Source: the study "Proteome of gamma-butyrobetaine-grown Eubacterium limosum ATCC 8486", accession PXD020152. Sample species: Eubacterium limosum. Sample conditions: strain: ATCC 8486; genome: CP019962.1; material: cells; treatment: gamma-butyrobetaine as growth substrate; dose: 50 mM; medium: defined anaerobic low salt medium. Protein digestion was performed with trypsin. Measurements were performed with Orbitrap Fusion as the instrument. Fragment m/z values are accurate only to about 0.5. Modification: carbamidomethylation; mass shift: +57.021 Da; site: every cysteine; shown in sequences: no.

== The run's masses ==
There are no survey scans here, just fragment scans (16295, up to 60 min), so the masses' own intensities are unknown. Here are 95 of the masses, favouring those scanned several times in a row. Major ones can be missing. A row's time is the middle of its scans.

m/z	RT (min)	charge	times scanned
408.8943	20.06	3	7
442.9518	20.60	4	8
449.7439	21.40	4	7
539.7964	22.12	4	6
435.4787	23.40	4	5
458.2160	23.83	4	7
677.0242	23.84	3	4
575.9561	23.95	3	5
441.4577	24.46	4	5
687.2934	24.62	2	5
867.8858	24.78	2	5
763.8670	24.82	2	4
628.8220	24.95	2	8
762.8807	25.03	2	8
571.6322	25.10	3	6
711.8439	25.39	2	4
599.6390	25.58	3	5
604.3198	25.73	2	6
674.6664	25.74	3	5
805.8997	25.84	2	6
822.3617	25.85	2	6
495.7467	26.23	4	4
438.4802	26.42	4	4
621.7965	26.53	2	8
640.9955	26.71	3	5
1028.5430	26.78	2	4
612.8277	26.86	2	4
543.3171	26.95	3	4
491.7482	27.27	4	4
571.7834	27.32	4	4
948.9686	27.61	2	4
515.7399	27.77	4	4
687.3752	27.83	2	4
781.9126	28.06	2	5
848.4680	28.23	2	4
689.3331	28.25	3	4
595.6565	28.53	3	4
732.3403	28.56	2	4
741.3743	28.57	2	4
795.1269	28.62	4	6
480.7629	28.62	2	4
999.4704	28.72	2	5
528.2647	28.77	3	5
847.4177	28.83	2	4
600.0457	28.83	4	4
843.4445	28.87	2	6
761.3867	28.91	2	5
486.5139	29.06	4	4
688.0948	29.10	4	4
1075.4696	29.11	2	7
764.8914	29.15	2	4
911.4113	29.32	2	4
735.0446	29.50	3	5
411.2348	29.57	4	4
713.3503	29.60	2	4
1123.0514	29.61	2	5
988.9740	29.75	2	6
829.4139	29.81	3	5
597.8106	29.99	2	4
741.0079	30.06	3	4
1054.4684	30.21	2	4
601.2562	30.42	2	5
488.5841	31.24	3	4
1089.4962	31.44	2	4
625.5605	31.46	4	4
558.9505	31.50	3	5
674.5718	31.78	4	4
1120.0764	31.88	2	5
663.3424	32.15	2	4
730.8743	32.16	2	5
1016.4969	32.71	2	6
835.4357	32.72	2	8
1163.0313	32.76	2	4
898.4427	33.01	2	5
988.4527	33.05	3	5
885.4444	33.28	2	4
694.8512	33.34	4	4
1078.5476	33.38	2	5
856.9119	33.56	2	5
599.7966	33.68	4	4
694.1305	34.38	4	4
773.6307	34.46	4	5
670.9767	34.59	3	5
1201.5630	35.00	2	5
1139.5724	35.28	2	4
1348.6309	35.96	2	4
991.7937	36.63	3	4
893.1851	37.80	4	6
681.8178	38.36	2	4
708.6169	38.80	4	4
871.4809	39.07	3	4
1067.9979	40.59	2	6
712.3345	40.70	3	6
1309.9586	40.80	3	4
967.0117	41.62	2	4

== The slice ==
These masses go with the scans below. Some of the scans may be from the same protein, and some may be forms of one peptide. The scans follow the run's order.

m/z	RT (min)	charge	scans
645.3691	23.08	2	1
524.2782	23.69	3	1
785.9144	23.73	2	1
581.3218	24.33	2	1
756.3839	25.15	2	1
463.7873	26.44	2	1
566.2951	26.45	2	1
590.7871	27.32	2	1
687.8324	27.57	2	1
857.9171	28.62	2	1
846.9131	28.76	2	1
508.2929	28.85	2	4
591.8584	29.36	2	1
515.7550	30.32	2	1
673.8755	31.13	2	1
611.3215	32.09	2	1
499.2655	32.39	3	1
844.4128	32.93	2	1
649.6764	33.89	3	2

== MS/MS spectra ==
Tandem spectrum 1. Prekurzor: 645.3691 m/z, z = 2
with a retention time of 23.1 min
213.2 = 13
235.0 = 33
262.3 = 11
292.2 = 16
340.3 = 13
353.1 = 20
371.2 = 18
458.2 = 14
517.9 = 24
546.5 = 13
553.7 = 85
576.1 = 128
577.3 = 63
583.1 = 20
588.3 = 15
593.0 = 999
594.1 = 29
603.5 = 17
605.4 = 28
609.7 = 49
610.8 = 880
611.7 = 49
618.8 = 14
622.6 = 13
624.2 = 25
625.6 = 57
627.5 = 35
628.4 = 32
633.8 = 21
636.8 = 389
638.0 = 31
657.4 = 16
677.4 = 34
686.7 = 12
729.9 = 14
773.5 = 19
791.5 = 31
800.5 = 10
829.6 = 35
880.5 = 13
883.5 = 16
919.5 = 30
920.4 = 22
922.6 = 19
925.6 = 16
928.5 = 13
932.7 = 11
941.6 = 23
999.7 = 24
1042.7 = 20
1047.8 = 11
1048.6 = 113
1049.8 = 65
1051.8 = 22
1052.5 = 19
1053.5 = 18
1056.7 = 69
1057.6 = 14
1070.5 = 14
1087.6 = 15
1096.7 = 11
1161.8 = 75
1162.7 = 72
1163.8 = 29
Peptide call: KIEELTQVTTK - very strong, 99%
From: ATP-dependent 6-phosphofructokinase (pfkA, A0AAC9QW46)
Matched peaks: 636.8 -> precursor-H2O++, 677.4 -> y6, 919.5 -> y8, 920.4 -> y8 iso1, 941.6 -> b8, 1042.7 -> b9, 1048.6 -> y9, 1049.8 -> y9 iso1, 1161.8 -> y10

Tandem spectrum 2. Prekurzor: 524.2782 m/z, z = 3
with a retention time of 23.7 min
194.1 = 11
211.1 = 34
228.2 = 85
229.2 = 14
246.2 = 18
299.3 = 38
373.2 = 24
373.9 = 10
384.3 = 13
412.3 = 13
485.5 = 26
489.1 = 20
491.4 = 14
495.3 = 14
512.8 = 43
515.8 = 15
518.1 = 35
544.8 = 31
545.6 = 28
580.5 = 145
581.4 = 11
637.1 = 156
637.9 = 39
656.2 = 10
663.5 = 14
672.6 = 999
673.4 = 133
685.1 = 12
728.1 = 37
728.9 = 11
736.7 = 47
Peptide call: VQAIAVEDDRVEAR - very strong, 99%
From: NimC/NimA family protein (B2M23_18960, A0AAC9QWQ9)
Matched peaks: 211.1 -> b2-NH3, 228.2 -> b2, 299.3 -> b3, 373.2 -> y6++, 544.8 -> y9++, 580.5 -> y10++, 637.1 -> y11++, 672.6 -> y12++, 736.7 -> y13++

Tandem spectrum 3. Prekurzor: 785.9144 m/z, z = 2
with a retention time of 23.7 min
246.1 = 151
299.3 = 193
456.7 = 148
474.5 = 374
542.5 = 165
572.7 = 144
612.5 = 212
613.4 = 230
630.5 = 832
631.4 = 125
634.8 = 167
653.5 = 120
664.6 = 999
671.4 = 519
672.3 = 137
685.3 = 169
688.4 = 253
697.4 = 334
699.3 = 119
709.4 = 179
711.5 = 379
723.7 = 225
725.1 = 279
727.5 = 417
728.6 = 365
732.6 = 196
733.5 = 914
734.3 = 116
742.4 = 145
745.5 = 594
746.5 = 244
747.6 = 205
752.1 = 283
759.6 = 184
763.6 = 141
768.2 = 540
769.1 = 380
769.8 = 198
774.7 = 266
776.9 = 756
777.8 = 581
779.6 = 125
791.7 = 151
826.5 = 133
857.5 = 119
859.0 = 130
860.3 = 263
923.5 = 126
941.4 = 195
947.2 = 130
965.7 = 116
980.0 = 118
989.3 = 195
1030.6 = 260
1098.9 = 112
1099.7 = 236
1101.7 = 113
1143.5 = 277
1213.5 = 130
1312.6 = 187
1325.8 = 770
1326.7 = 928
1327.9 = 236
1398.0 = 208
Peptide call: VQAIAVEDDRVEAR - very strong, 99%
From: NimC/NimA family protein (B2M23_18960, A0AAC9QWQ9)
Matched peaks: 299.3 -> b3, 474.5 -> y4, 612.5 -> y5-H2O, 613.4 -> y5-NH3, 630.5 -> y5, 631.4 -> y5 iso1, 711.5 -> b7, 727.5 -> y6-H2O or y13-H2O++, 745.5 -> y6, 746.5 -> y6 iso1, 776.9 -> precursor-H2O++, 826.5 -> b8, 923.5 -> b9-H2O, 941.4 -> b9, 1325.8 -> b12

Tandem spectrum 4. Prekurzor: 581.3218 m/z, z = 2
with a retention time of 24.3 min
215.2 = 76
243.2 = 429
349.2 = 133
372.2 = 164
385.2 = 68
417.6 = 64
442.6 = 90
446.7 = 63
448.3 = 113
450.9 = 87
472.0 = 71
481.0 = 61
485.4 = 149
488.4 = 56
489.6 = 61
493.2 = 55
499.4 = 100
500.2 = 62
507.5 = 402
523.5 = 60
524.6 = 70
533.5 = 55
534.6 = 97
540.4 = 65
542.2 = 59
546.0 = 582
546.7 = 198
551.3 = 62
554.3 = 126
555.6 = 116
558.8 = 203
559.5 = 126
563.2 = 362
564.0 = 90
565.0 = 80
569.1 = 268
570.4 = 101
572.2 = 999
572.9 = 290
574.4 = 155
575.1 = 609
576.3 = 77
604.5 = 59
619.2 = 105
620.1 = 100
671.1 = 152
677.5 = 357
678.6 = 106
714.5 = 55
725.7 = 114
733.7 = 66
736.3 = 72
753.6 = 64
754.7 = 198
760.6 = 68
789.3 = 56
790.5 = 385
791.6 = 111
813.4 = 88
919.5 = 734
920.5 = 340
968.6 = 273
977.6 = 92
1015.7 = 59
Relative to scan 1, the neutral mass is about 128.09 Da lighter. Shared peaks include scan 1's y6 and y8. Moved by the same mass: scan 1's b8 to 813.4 (b7 here).
Peptide call: IEELTQVTTK - very strong, 99%
From: ATP-dependent 6-phosphofructokinase (pfkA, A0AAC9QW46)
Matched peaks: 215.2 -> a2, 243.2 -> b2, 349.2 -> y3, 372.2 -> b3, 448.3 -> y4, 485.4 -> b4, 572.2 -> precursor-H2O++, 677.5 -> y6, 678.6 -> y6 iso1, 714.5 -> b6, 790.5 -> y7, 791.6 -> y7 iso1, 813.4 -> b7, 919.5 -> y8, 920.5 -> y8 iso1, 1015.7 -> b9

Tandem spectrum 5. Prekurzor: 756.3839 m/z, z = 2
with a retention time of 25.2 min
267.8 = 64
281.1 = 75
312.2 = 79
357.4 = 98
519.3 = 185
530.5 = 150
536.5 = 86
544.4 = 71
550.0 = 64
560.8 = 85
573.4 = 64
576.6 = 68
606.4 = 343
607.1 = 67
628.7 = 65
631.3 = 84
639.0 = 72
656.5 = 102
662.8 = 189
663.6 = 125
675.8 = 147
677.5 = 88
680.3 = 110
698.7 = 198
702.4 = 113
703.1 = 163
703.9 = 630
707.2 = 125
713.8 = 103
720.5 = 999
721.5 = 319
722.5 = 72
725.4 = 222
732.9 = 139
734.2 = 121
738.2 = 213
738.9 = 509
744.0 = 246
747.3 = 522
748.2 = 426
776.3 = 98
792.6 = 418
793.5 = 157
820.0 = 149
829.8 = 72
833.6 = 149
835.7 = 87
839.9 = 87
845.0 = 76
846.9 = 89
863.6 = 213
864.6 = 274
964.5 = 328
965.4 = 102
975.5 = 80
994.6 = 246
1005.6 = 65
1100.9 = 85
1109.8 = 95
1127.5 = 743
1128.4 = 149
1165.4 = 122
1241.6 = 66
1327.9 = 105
Peptide call: ISAIYTADASTAAEK - very strong, 99%
From: Methyltransferase (B2M23_08090, A0AAC9W2X7)
Matched peaks: 357.4 -> a4, 519.3 -> y5, 530.5 -> b5-H2O, 606.4 -> y6, 631.3 -> b6-H2O, 656.5 -> y13++, 677.5 -> y7, 702.4 -> b7-H2O, 720.5 -> b7, 721.5 -> b7 iso1, 747.3 -> precursor-H2O++, 792.6 -> y8, 793.5 -> y8 iso1, 835.7 -> b8, 863.6 -> y9, 964.5 -> y10, 965.4 -> y10 iso1, 975.5 -> b10-H2O, 1127.5 -> y11, 1128.4 -> y11 iso1

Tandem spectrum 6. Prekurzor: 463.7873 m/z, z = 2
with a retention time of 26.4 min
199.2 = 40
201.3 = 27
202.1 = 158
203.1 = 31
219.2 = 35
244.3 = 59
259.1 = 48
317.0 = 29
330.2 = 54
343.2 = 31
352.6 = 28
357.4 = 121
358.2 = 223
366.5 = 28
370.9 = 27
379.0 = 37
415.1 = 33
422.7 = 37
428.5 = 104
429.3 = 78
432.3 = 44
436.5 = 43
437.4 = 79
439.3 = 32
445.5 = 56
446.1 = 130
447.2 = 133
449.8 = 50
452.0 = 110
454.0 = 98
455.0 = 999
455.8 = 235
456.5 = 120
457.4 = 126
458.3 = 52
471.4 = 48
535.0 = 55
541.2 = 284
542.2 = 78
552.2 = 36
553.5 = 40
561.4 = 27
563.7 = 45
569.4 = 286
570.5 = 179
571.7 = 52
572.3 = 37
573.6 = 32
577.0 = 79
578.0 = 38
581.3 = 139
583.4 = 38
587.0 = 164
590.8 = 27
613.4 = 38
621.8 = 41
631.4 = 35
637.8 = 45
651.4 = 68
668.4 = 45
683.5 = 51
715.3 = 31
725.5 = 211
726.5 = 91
Peptide call: NSGVIVLPK - very strong, 99%
From: Amino acid-binding protein (B2M23_18580, A0A0U3FR85)
Matched peaks: 202.1 -> b2, 244.3 -> y2, 259.1 -> b3, 357.4 -> y3, 358.2 -> b4, 455.0 -> precursor-H2O++, 456.5 -> y4, 471.4 -> b5, 569.4 -> y5, 683.5 -> b7, 725.5 -> y7, 726.5 -> y7 iso1

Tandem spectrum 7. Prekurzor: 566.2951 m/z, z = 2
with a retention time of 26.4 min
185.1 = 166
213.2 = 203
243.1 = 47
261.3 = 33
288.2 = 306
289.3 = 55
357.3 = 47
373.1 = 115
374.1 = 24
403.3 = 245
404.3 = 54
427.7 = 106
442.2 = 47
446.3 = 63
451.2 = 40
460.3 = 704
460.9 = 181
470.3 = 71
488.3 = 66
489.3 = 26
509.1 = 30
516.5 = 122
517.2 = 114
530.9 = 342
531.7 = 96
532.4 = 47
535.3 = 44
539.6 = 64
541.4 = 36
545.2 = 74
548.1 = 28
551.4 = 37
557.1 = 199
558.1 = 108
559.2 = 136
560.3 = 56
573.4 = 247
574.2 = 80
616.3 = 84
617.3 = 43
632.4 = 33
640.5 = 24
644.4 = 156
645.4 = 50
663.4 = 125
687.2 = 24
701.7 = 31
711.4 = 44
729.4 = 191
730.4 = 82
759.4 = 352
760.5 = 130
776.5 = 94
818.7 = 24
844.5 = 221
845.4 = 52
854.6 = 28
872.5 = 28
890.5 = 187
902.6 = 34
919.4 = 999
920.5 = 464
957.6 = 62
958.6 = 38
Peptide call: VICDAGIDIR - very strong, 99%
From: Amino acid-binding protein (B2M23_18580, A0A0U3FR85)
Matched peaks: 185.1 -> a2, 213.2 -> b2, 288.2 -> y2, 373.1 -> b3, 374.1 -> b3 iso1, 403.3 -> y3, 404.3 -> y3 iso1, 460.3 -> y8++ or a4, 470.3 -> b4-H2O, 488.3 -> b4, 489.3 -> b4 iso1, 516.5 -> y4, 541.4 -> b5-H2O, 559.2 -> b5, 560.3 -> b5 iso1, 573.4 -> y5, 574.2 -> y5 iso1, 616.3 -> b6, 617.3 -> b6 iso1, 644.4 -> y6, 645.4 -> y6 iso1, 711.4 -> b7-H2O, 729.4 -> b7, 730.4 -> b7 iso1, 759.4 -> y7, 760.5 -> y7 iso1, 844.5 -> b8, 845.4 -> b8 iso1, 919.4 -> y8, 920.5 -> y8 iso1, 957.6 -> b9, 958.6 -> b9 iso1

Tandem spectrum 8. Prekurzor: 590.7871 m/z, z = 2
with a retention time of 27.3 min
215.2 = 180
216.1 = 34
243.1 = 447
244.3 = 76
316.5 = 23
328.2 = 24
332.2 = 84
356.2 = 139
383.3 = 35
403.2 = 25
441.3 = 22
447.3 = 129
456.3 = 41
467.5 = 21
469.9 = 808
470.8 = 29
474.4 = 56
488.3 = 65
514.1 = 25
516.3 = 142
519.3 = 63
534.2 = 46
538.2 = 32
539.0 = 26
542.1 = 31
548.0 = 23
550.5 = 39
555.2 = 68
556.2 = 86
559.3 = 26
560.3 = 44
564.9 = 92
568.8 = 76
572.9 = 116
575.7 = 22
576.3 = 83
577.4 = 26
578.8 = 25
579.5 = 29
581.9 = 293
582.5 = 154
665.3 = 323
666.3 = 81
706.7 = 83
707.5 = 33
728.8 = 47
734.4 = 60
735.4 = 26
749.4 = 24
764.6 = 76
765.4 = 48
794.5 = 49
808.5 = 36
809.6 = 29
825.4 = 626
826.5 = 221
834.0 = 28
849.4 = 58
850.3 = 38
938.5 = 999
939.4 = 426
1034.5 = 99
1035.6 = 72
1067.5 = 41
Peptide call: IEICAFDGQK - very strong, 99%
From: NimC/NimA family protein (B2M23_18960, A0AAC9QWQ9)
Matched peaks: 215.2 -> a2, 243.1 -> b2, 328.2 -> a3, 332.2 -> y3, 356.2 -> b3, 447.3 -> y4, 469.9 -> y8++, 488.3 -> a4, 516.3 -> b4, 559.3 -> a5, 576.3 -> y5-H2O, 581.9 -> precursor-H2O++, 665.3 -> y6, 666.3 -> y6 iso1, 734.4 -> b6, 735.4 -> b6 iso1, 825.4 -> y7, 826.5 -> y7 iso1, 849.4 -> b7, 850.3 -> b7 iso1, 938.5 -> y8, 939.4 -> y8 iso1, 1034.5 -> b9, 1035.6 -> b9 iso1, 1067.5 -> y9

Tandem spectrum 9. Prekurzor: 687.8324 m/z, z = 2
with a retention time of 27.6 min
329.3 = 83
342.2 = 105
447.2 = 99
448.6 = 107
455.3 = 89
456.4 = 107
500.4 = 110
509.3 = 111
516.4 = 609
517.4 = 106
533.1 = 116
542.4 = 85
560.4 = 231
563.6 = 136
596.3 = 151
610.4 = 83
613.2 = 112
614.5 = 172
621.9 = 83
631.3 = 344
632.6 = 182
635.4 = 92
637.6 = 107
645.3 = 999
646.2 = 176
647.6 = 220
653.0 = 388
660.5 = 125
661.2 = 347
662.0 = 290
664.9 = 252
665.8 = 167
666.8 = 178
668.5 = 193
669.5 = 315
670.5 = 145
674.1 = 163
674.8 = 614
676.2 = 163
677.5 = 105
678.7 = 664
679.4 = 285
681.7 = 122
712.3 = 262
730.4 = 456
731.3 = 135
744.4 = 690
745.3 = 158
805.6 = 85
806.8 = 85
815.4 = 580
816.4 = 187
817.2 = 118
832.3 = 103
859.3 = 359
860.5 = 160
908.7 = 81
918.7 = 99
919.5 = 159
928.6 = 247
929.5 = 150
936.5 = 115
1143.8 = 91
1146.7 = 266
Peptide call: MTDVLAVEPEDR - very strong, 99%
From: Amino acid-binding protein (B2M23_18580, A0A0U3FR85)
Matched peaks: 447.2 -> b4, 516.4 -> y4, 517.4 -> y4 iso1, 542.4 -> b5-H2O, 560.4 -> b5, 631.3 -> b6, 645.3 -> y5, 646.2 -> y5 iso1, 678.7 -> precursor-H2O++, 712.3 -> b7-H2O, 730.4 -> b7, 731.3 -> b7 iso1, 744.4 -> y6, 745.3 -> y6 iso1, 815.4 -> y7, 816.4 -> y7 iso1, 859.3 -> b8, 860.5 -> b8 iso1, 928.6 -> y8, 929.5 -> y8 iso1

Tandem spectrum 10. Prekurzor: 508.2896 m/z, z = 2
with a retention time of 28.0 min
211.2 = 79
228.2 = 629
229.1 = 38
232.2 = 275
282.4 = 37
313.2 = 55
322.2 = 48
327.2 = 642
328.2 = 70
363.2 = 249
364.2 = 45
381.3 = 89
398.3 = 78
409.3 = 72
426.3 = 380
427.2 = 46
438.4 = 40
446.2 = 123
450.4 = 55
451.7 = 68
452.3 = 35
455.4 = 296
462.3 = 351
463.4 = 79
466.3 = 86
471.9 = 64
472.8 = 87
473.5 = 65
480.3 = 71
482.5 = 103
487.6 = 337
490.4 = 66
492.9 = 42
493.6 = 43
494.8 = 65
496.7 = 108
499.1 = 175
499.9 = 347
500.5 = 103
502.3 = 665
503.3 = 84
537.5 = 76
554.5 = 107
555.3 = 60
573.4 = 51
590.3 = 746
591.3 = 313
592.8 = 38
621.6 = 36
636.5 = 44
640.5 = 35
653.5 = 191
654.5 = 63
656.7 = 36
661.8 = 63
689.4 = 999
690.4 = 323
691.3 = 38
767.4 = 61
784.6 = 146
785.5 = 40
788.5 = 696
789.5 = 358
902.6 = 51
Peptide call: INVVQVMGR - very strong, 99%
From: ATP-dependent 6-phosphofructokinase (pfkA, A0AAC9QW46)
Matched peaks: 211.2 -> b2-NH3, 228.2 -> b2, 232.2 -> y2, 327.2 -> b3, 363.2 -> y3, 364.2 -> y3 iso1, 398.3 -> a4, 409.3 -> b4-NH3, 426.3 -> b4, 427.2 -> b4 iso1, 462.3 -> y4, 463.4 -> y4 iso1, 499.1 -> precursor-H2O++, 554.5 -> b5, 590.3 -> y5, 591.3 -> y5 iso1, 636.5 -> b6-NH3, 653.5 -> b6, 654.5 -> b6 iso1, 689.4 -> y6, 690.4 -> y6 iso1, 767.4 -> b7-NH3, 784.6 -> b7, 785.5 -> b7 iso1, 788.5 -> y7, 789.5 -> y7 iso1, 902.6 -> y8

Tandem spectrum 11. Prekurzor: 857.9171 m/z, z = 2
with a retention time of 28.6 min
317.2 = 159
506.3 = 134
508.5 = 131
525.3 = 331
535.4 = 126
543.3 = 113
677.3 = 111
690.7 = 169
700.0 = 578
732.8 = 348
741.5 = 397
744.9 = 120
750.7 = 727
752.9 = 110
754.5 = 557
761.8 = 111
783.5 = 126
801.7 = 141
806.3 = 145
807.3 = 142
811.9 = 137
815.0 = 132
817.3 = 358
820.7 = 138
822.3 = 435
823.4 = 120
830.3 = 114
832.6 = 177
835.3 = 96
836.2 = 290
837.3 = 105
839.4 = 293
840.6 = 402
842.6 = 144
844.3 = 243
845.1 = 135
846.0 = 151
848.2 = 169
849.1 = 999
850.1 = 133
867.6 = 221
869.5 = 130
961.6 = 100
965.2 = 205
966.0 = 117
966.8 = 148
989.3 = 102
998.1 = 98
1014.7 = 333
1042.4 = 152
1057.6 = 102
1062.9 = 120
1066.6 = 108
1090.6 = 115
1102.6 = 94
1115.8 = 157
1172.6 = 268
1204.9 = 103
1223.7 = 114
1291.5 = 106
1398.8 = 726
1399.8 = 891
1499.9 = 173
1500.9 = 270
Peptide call: SQTPEASFLTQTGGYK - very strong, 99%
From: DUF917 domain-containing protein (PTZ04_07400, A0ABT5UN16)
Matched peaks: 317.2 -> b3, 525.3 -> y5, 543.3 -> b5, 700.0 -> y13++, 741.5 -> y14-H2O++, 750.7 -> y14++, 754.5 -> y7, 849.1 -> precursor-H2O++, 867.6 -> y8, 961.6 -> b9, 1014.7 -> y9, 1172.6 -> y11 or b11-H2O, 1291.5 -> b12, 1398.8 -> y13, 1499.9 -> y14

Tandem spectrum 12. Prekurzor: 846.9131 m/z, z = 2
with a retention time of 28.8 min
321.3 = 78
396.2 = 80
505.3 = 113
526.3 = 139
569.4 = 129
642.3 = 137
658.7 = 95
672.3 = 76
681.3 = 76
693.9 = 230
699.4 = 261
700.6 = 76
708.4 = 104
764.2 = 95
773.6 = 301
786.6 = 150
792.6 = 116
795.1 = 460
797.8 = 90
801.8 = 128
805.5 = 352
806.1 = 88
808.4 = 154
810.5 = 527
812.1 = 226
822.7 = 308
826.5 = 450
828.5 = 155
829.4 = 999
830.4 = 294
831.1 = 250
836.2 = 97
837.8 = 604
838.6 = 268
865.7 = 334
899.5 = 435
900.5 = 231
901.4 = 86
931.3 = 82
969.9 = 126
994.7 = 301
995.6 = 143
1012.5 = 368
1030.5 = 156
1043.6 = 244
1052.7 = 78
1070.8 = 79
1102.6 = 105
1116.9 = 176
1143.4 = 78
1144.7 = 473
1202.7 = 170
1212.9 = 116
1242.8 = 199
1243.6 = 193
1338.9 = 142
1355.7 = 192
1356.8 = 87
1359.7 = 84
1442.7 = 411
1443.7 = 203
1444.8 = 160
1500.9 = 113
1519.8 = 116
Peptide call: LHSIVMLAEGCGSYR - very strong, 99%
From: ATP-dependent 6-phosphofructokinase (pfkA, A0AAC9QW46)
Matched peaks: 642.3 -> y5, 699.4 -> y6, 828.5 -> y7, 837.8 -> precursor-H2O++, 865.7 -> b8, 899.5 -> y8, 900.5 -> y8 iso1, 994.7 -> b9, 995.6 -> b9 iso1, 1012.5 -> y9, 1143.4 -> y10, 1242.8 -> y11, 1243.6 -> y11 iso1, 1355.7 -> y12 or b13, 1442.7 -> y13, 1443.7 -> y13 iso1, 1500.9 -> b14-H2O

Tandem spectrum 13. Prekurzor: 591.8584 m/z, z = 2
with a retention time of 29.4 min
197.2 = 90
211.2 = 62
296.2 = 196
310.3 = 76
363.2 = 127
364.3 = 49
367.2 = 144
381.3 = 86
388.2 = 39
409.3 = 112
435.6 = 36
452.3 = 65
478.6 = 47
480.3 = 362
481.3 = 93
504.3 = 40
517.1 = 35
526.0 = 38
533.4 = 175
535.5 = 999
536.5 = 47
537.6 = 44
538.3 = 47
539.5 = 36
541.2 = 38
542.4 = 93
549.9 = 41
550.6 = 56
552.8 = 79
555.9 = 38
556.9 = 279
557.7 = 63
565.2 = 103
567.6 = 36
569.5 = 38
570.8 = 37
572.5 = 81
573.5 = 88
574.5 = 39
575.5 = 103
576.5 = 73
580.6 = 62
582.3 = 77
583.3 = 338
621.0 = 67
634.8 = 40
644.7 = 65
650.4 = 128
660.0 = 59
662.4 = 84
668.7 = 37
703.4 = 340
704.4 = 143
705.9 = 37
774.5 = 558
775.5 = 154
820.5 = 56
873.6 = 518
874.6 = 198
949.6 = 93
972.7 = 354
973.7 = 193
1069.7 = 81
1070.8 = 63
Peptide call: IPVVAIGGISEK - very strong, 99%
From: Thiamine-phosphate synthase (thiE, A0ABT5UP36)
Matched peaks: 211.2 -> b2, 310.3 -> b3, 363.2 -> y3, 381.3 -> a4, 409.3 -> b4, 452.3 -> a5, 480.3 -> b5, 481.3 -> b5 iso1, 533.4 -> y5, 535.5 -> y11++, 575.5 -> b6-H2O, 583.3 -> precursor-H2O++, 650.4 -> b7, 703.4 -> y7, 704.4 -> y7 iso1, 774.5 -> y8, 775.5 -> y8 iso1, 820.5 -> b9, 873.6 -> y9, 874.6 -> y9 iso1, 972.7 -> y10, 973.7 -> y10 iso1, 1069.7 -> y11, 1070.8 -> y11 iso1

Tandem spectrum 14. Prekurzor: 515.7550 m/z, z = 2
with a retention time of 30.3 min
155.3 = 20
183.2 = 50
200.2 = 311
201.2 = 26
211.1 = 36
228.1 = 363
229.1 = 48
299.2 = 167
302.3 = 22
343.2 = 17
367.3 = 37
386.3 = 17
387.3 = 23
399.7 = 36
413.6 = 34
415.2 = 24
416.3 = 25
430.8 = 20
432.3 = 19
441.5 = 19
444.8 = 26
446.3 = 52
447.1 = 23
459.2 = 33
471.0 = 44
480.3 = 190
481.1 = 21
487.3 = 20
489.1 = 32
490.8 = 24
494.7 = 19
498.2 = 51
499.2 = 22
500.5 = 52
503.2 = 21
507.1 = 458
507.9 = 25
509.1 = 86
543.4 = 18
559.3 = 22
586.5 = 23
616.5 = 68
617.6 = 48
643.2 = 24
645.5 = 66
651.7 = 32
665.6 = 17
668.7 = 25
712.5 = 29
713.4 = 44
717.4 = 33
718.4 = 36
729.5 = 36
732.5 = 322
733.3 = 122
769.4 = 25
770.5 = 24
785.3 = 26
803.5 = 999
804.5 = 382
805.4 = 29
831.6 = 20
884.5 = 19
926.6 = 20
Peptide call: NLASFMGYK - very strong, 99%
From: ATP-dependent 6-phosphofructokinase (pfkA, A0AAC9QW46)
Matched peaks: 200.2 -> a2, 211.1 -> b2-NH3, 228.1 -> b2, 299.2 -> b3, 367.3 -> y3, 386.3 -> b4, 480.3 -> y4-H2O, 481.1 -> y4-H2O iso1, 498.2 -> y4, 499.2 -> y4 iso1, 507.1 -> precursor-H2O++, 645.5 -> y5, 732.5 -> y6, 733.3 -> y6 iso1, 803.5 -> y7, 804.5 -> y7 iso1, 884.5 -> b8

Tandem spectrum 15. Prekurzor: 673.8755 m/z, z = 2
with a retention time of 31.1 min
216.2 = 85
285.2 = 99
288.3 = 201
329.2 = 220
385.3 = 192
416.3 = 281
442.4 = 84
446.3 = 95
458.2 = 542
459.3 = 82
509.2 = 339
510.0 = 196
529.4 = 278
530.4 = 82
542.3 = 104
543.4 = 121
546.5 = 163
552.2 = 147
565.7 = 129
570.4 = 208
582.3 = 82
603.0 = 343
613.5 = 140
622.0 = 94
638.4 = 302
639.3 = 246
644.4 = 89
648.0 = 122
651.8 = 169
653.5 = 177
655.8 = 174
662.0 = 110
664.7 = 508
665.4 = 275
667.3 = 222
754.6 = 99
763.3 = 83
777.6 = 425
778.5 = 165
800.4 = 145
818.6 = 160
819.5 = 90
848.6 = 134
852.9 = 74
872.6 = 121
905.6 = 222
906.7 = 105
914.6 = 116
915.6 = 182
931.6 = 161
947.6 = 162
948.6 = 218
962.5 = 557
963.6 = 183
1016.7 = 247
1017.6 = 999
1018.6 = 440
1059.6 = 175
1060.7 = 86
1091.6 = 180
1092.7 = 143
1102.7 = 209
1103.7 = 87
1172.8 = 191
Peptide call: AAIEGGATFLQIR - very strong, 99%
From: Thiamine-phosphate synthase (thiE, A0ABT5UP36)
Matched peaks: 288.3 -> y2, 385.3 -> b4, 416.3 -> y3, 442.4 -> b5, 529.4 -> y4, 530.4 -> y4 iso1, 542.3 -> a7, 546.5 -> y10++, 570.4 -> b7, 603.0 -> y11++, 638.4 -> y12++, 653.5 -> b8-H2O, 664.7 -> precursor-H2O++, 777.6 -> y6, 778.5 -> y6 iso1, 800.4 -> b9-H2O, 848.6 -> y7, 905.6 -> y8, 906.7 -> y8 iso1, 931.6 -> b10, 962.5 -> y9, 963.6 -> y9 iso1, 1059.6 -> b11, 1060.7 -> b11 iso1, 1091.6 -> y10, 1092.7 -> y10 iso1, 1172.8 -> b12

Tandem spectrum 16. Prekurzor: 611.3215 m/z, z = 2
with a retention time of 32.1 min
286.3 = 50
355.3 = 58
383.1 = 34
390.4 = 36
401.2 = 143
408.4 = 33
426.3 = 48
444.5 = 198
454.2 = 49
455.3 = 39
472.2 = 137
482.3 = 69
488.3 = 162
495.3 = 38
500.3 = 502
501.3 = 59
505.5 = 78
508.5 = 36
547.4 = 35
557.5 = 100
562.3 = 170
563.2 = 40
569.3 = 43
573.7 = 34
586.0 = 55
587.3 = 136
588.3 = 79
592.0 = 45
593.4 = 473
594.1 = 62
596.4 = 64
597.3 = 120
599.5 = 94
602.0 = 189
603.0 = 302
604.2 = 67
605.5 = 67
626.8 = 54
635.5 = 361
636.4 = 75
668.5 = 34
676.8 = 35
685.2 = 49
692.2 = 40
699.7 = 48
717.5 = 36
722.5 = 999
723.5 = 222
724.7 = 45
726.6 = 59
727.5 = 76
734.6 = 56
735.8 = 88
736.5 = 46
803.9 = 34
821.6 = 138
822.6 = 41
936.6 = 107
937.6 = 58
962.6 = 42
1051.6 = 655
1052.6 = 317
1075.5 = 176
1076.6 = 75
Peptide call: AVDDVSFDILK - very strong, 99%
From: ABC transporter ATP-binding protein (B2M23_02590, A0AAC9W233)
Matched peaks: 286.3 -> b3, 355.3 -> y3-H2O, 383.1 -> b4-H2O, 401.2 -> b4, 482.3 -> b5-H2O, 488.3 -> y4, 500.3 -> b5, 501.3 -> b5 iso1, 569.3 -> b6-H2O, 587.3 -> b6, 635.5 -> y5, 636.4 -> y5 iso1, 722.5 -> y6, 723.5 -> y6 iso1, 821.6 -> y7, 822.6 -> y7 iso1, 936.6 -> y8, 937.6 -> y8 iso1, 962.6 -> b9, 1051.6 -> y9, 1052.6 -> y9 iso1, 1075.5 -> b10, 1076.6 -> b10 iso1

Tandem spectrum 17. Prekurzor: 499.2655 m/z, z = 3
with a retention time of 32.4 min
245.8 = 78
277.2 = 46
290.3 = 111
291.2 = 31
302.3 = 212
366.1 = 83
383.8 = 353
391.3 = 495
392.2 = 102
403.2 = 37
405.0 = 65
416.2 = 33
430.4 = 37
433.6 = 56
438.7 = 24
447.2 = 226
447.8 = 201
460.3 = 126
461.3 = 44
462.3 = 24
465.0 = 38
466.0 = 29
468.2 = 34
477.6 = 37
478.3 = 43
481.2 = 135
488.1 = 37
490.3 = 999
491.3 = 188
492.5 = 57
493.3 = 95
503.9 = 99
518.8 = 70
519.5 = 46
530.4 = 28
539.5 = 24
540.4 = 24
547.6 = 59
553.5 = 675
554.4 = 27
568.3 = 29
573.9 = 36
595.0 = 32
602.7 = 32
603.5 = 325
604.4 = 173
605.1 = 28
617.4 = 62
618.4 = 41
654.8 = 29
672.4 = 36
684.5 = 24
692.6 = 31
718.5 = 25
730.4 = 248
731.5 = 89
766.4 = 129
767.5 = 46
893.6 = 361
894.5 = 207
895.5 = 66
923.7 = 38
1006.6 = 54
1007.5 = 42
Peptide call: KEDMLLYIVTDR - very strong, 99%
From: Thiamine-phosphate synthase (thiE, A0ABT5UP36)
Matched peaks: 290.3 -> y2, 302.3 -> y5++, 366.1 -> b6++, 383.8 -> y6++, 391.3 -> y3, 392.2 -> y3 iso1, 447.2 -> b7++, 490.3 -> y4, 491.3 -> y4 iso1, 493.3 -> precursor-H2O+++, 503.9 -> b8++, 553.5 -> b9++, 603.5 -> y5, 617.4 -> b5, 684.5 -> y11++, 730.4 -> b6, 731.5 -> b6 iso1, 766.4 -> y6, 767.5 -> y6 iso1, 893.6 -> b7, 894.5 -> b7 iso1, 1006.6 -> b8, 1007.5 -> b8 iso1

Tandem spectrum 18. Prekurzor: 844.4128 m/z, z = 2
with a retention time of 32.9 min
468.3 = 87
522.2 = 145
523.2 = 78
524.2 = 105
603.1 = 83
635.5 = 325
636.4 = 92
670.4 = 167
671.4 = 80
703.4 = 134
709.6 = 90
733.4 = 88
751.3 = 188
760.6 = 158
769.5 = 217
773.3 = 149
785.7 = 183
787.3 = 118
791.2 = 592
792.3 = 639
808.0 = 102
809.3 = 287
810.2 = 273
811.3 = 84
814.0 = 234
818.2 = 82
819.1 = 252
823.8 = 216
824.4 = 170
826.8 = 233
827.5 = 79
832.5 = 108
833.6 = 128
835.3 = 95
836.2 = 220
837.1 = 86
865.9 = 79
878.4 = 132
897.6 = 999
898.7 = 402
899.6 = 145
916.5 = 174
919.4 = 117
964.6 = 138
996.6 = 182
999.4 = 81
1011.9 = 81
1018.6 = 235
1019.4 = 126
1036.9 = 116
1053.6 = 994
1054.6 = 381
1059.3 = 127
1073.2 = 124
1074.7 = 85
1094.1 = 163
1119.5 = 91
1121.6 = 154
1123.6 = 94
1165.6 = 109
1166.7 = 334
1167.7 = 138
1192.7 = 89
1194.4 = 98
Peptide call: DGADYLGVGAVFSTSTK - very strong, 99%
From: Thiamine-phosphate synthase (thiE, A0ABT5UP36)
Matched peaks: 522.2 -> b5, 635.5 -> b6, 636.4 -> b6 iso1, 670.4 -> y6, 671.4 -> y6 iso1, 769.5 -> y7, 897.6 -> y9, 898.7 -> y9 iso1, 919.4 -> b10, 996.6 -> y10, 1018.6 -> b11, 1019.4 -> b11 iso1, 1053.6 -> y11, 1054.6 -> y11 iso1, 1165.6 -> b12, 1166.7 -> y12, 1167.7 -> y12 iso1

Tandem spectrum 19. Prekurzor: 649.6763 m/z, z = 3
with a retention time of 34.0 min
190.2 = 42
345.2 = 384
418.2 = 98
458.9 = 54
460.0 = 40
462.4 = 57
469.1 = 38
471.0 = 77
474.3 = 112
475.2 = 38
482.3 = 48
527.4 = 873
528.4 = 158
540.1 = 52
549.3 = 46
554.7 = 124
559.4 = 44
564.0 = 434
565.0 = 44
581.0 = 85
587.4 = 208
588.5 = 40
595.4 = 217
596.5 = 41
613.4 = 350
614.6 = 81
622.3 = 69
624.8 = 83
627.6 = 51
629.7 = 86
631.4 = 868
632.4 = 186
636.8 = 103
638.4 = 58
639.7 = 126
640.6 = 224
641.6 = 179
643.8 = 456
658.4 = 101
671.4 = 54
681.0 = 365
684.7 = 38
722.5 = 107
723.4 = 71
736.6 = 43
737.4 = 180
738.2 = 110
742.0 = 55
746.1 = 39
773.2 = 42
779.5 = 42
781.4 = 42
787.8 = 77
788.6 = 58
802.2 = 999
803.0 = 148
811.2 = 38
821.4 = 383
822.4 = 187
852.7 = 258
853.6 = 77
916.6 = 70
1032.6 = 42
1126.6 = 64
Peptide call: KGEYIMVPLEEALETPK - very strong, 99%
From: ATP-dependent 6-phosphofructokinase (pfkA, A0AAC9QW46)
Matched peaks: 345.2 -> y3, 458.9 -> y8++, 474.3 -> y4, 475.2 -> y4 iso1, 564.0 -> y10++, 581.0 -> b10++, 587.4 -> y5, 588.5 -> y5 iso1, 613.4 -> y11++, 643.8 -> precursor-H2O+++, 658.4 -> y6, 681.0 -> b12++, 722.5 -> b6, 737.4 -> b13++, 802.2 -> b14++, 821.4 -> b7, 822.4 -> b7 iso1, 852.7 -> b15++, 916.6 -> y8, 1126.6 -> y10

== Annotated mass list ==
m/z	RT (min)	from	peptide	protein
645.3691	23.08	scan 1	KIEELTQVTTK	pfkA
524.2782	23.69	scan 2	VQAIAVEDDRVEAR	NimC/NimA family protein (A0AAC9QWQ9)
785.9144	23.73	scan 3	VQAIAVEDDRVEAR	NimC/NimA family protein (A0AAC9QWQ9)
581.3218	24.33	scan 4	IEELTQVTTK	pfkA
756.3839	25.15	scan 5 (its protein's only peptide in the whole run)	ISAIYTADASTAAEK	Methyltransferase (A0AAC9W2X7) (rests on one peptide)
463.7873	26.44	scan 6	NSGVIVLPK	Amino acid-binding protein (A0A0U3FR85)
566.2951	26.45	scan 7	VICDAGIDIR	Amino acid-binding protein (A0A0U3FR85)
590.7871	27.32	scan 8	IEICAFDGQK	NimC/NimA family protein (A0AAC9QWQ9)
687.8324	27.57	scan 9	MTDVLAVEPEDR	Amino acid-binding protein (A0A0U3FR85)
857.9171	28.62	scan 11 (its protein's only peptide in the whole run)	SQTPEASFLTQTGGYK	DUF917 domain-containing protein (A0ABT5UN16) (rests on one peptide)
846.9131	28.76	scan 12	LHSIVMLAEGCGSYR	pfkA
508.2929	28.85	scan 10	INVVQVMGR	pfkA
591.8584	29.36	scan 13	IPVVAIGGISEK	thiE
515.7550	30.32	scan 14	NLASFMGYK	pfkA
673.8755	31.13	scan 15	AAIEGGATFLQIR	thiE
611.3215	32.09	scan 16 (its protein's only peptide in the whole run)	AVDDVSFDILK	ABC transporter ATP-binding protein (A0AAC9W233) (rests on one peptide)
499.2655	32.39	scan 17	KEDMLLYIVTDR	thiE
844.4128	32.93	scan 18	DGADYLGVGAVFSTSTK	thiE
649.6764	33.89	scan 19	KGEYIMVPLEEALETPK	pfkA

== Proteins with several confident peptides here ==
- Scans 1, 4, 10, 12, 14 and 19: 6 peptides of ATP-dependent 6-phosphofructokinase (pfkA, A0AAC9QW46). These scans cover residues 162-170, 213-227, 232-242, 261-269 and 287-303 of its 318 residues.
- Scans 2, 3 and 8: 2 peptides of NimC/NimA family protein (B2M23_18960, A0AAC9QWQ9). These scans cover residues 59-68 and 72-85 of its 130 residues.
- Scans 6, 7 and 9: 3 peptides of Amino acid-binding protein (B2M23_18580, A0A0U3FR85). These scans cover residues 23-32, 68-79 and 130-138 of its 145 residues.
- Scans 13, 15, 17 and 18: 4 peptides of Thiamine-phosphate synthase (thiE, A0ABT5UP36). These scans cover residues 7-18, 32-44, 126-142 and 162-173 of its 217 residues.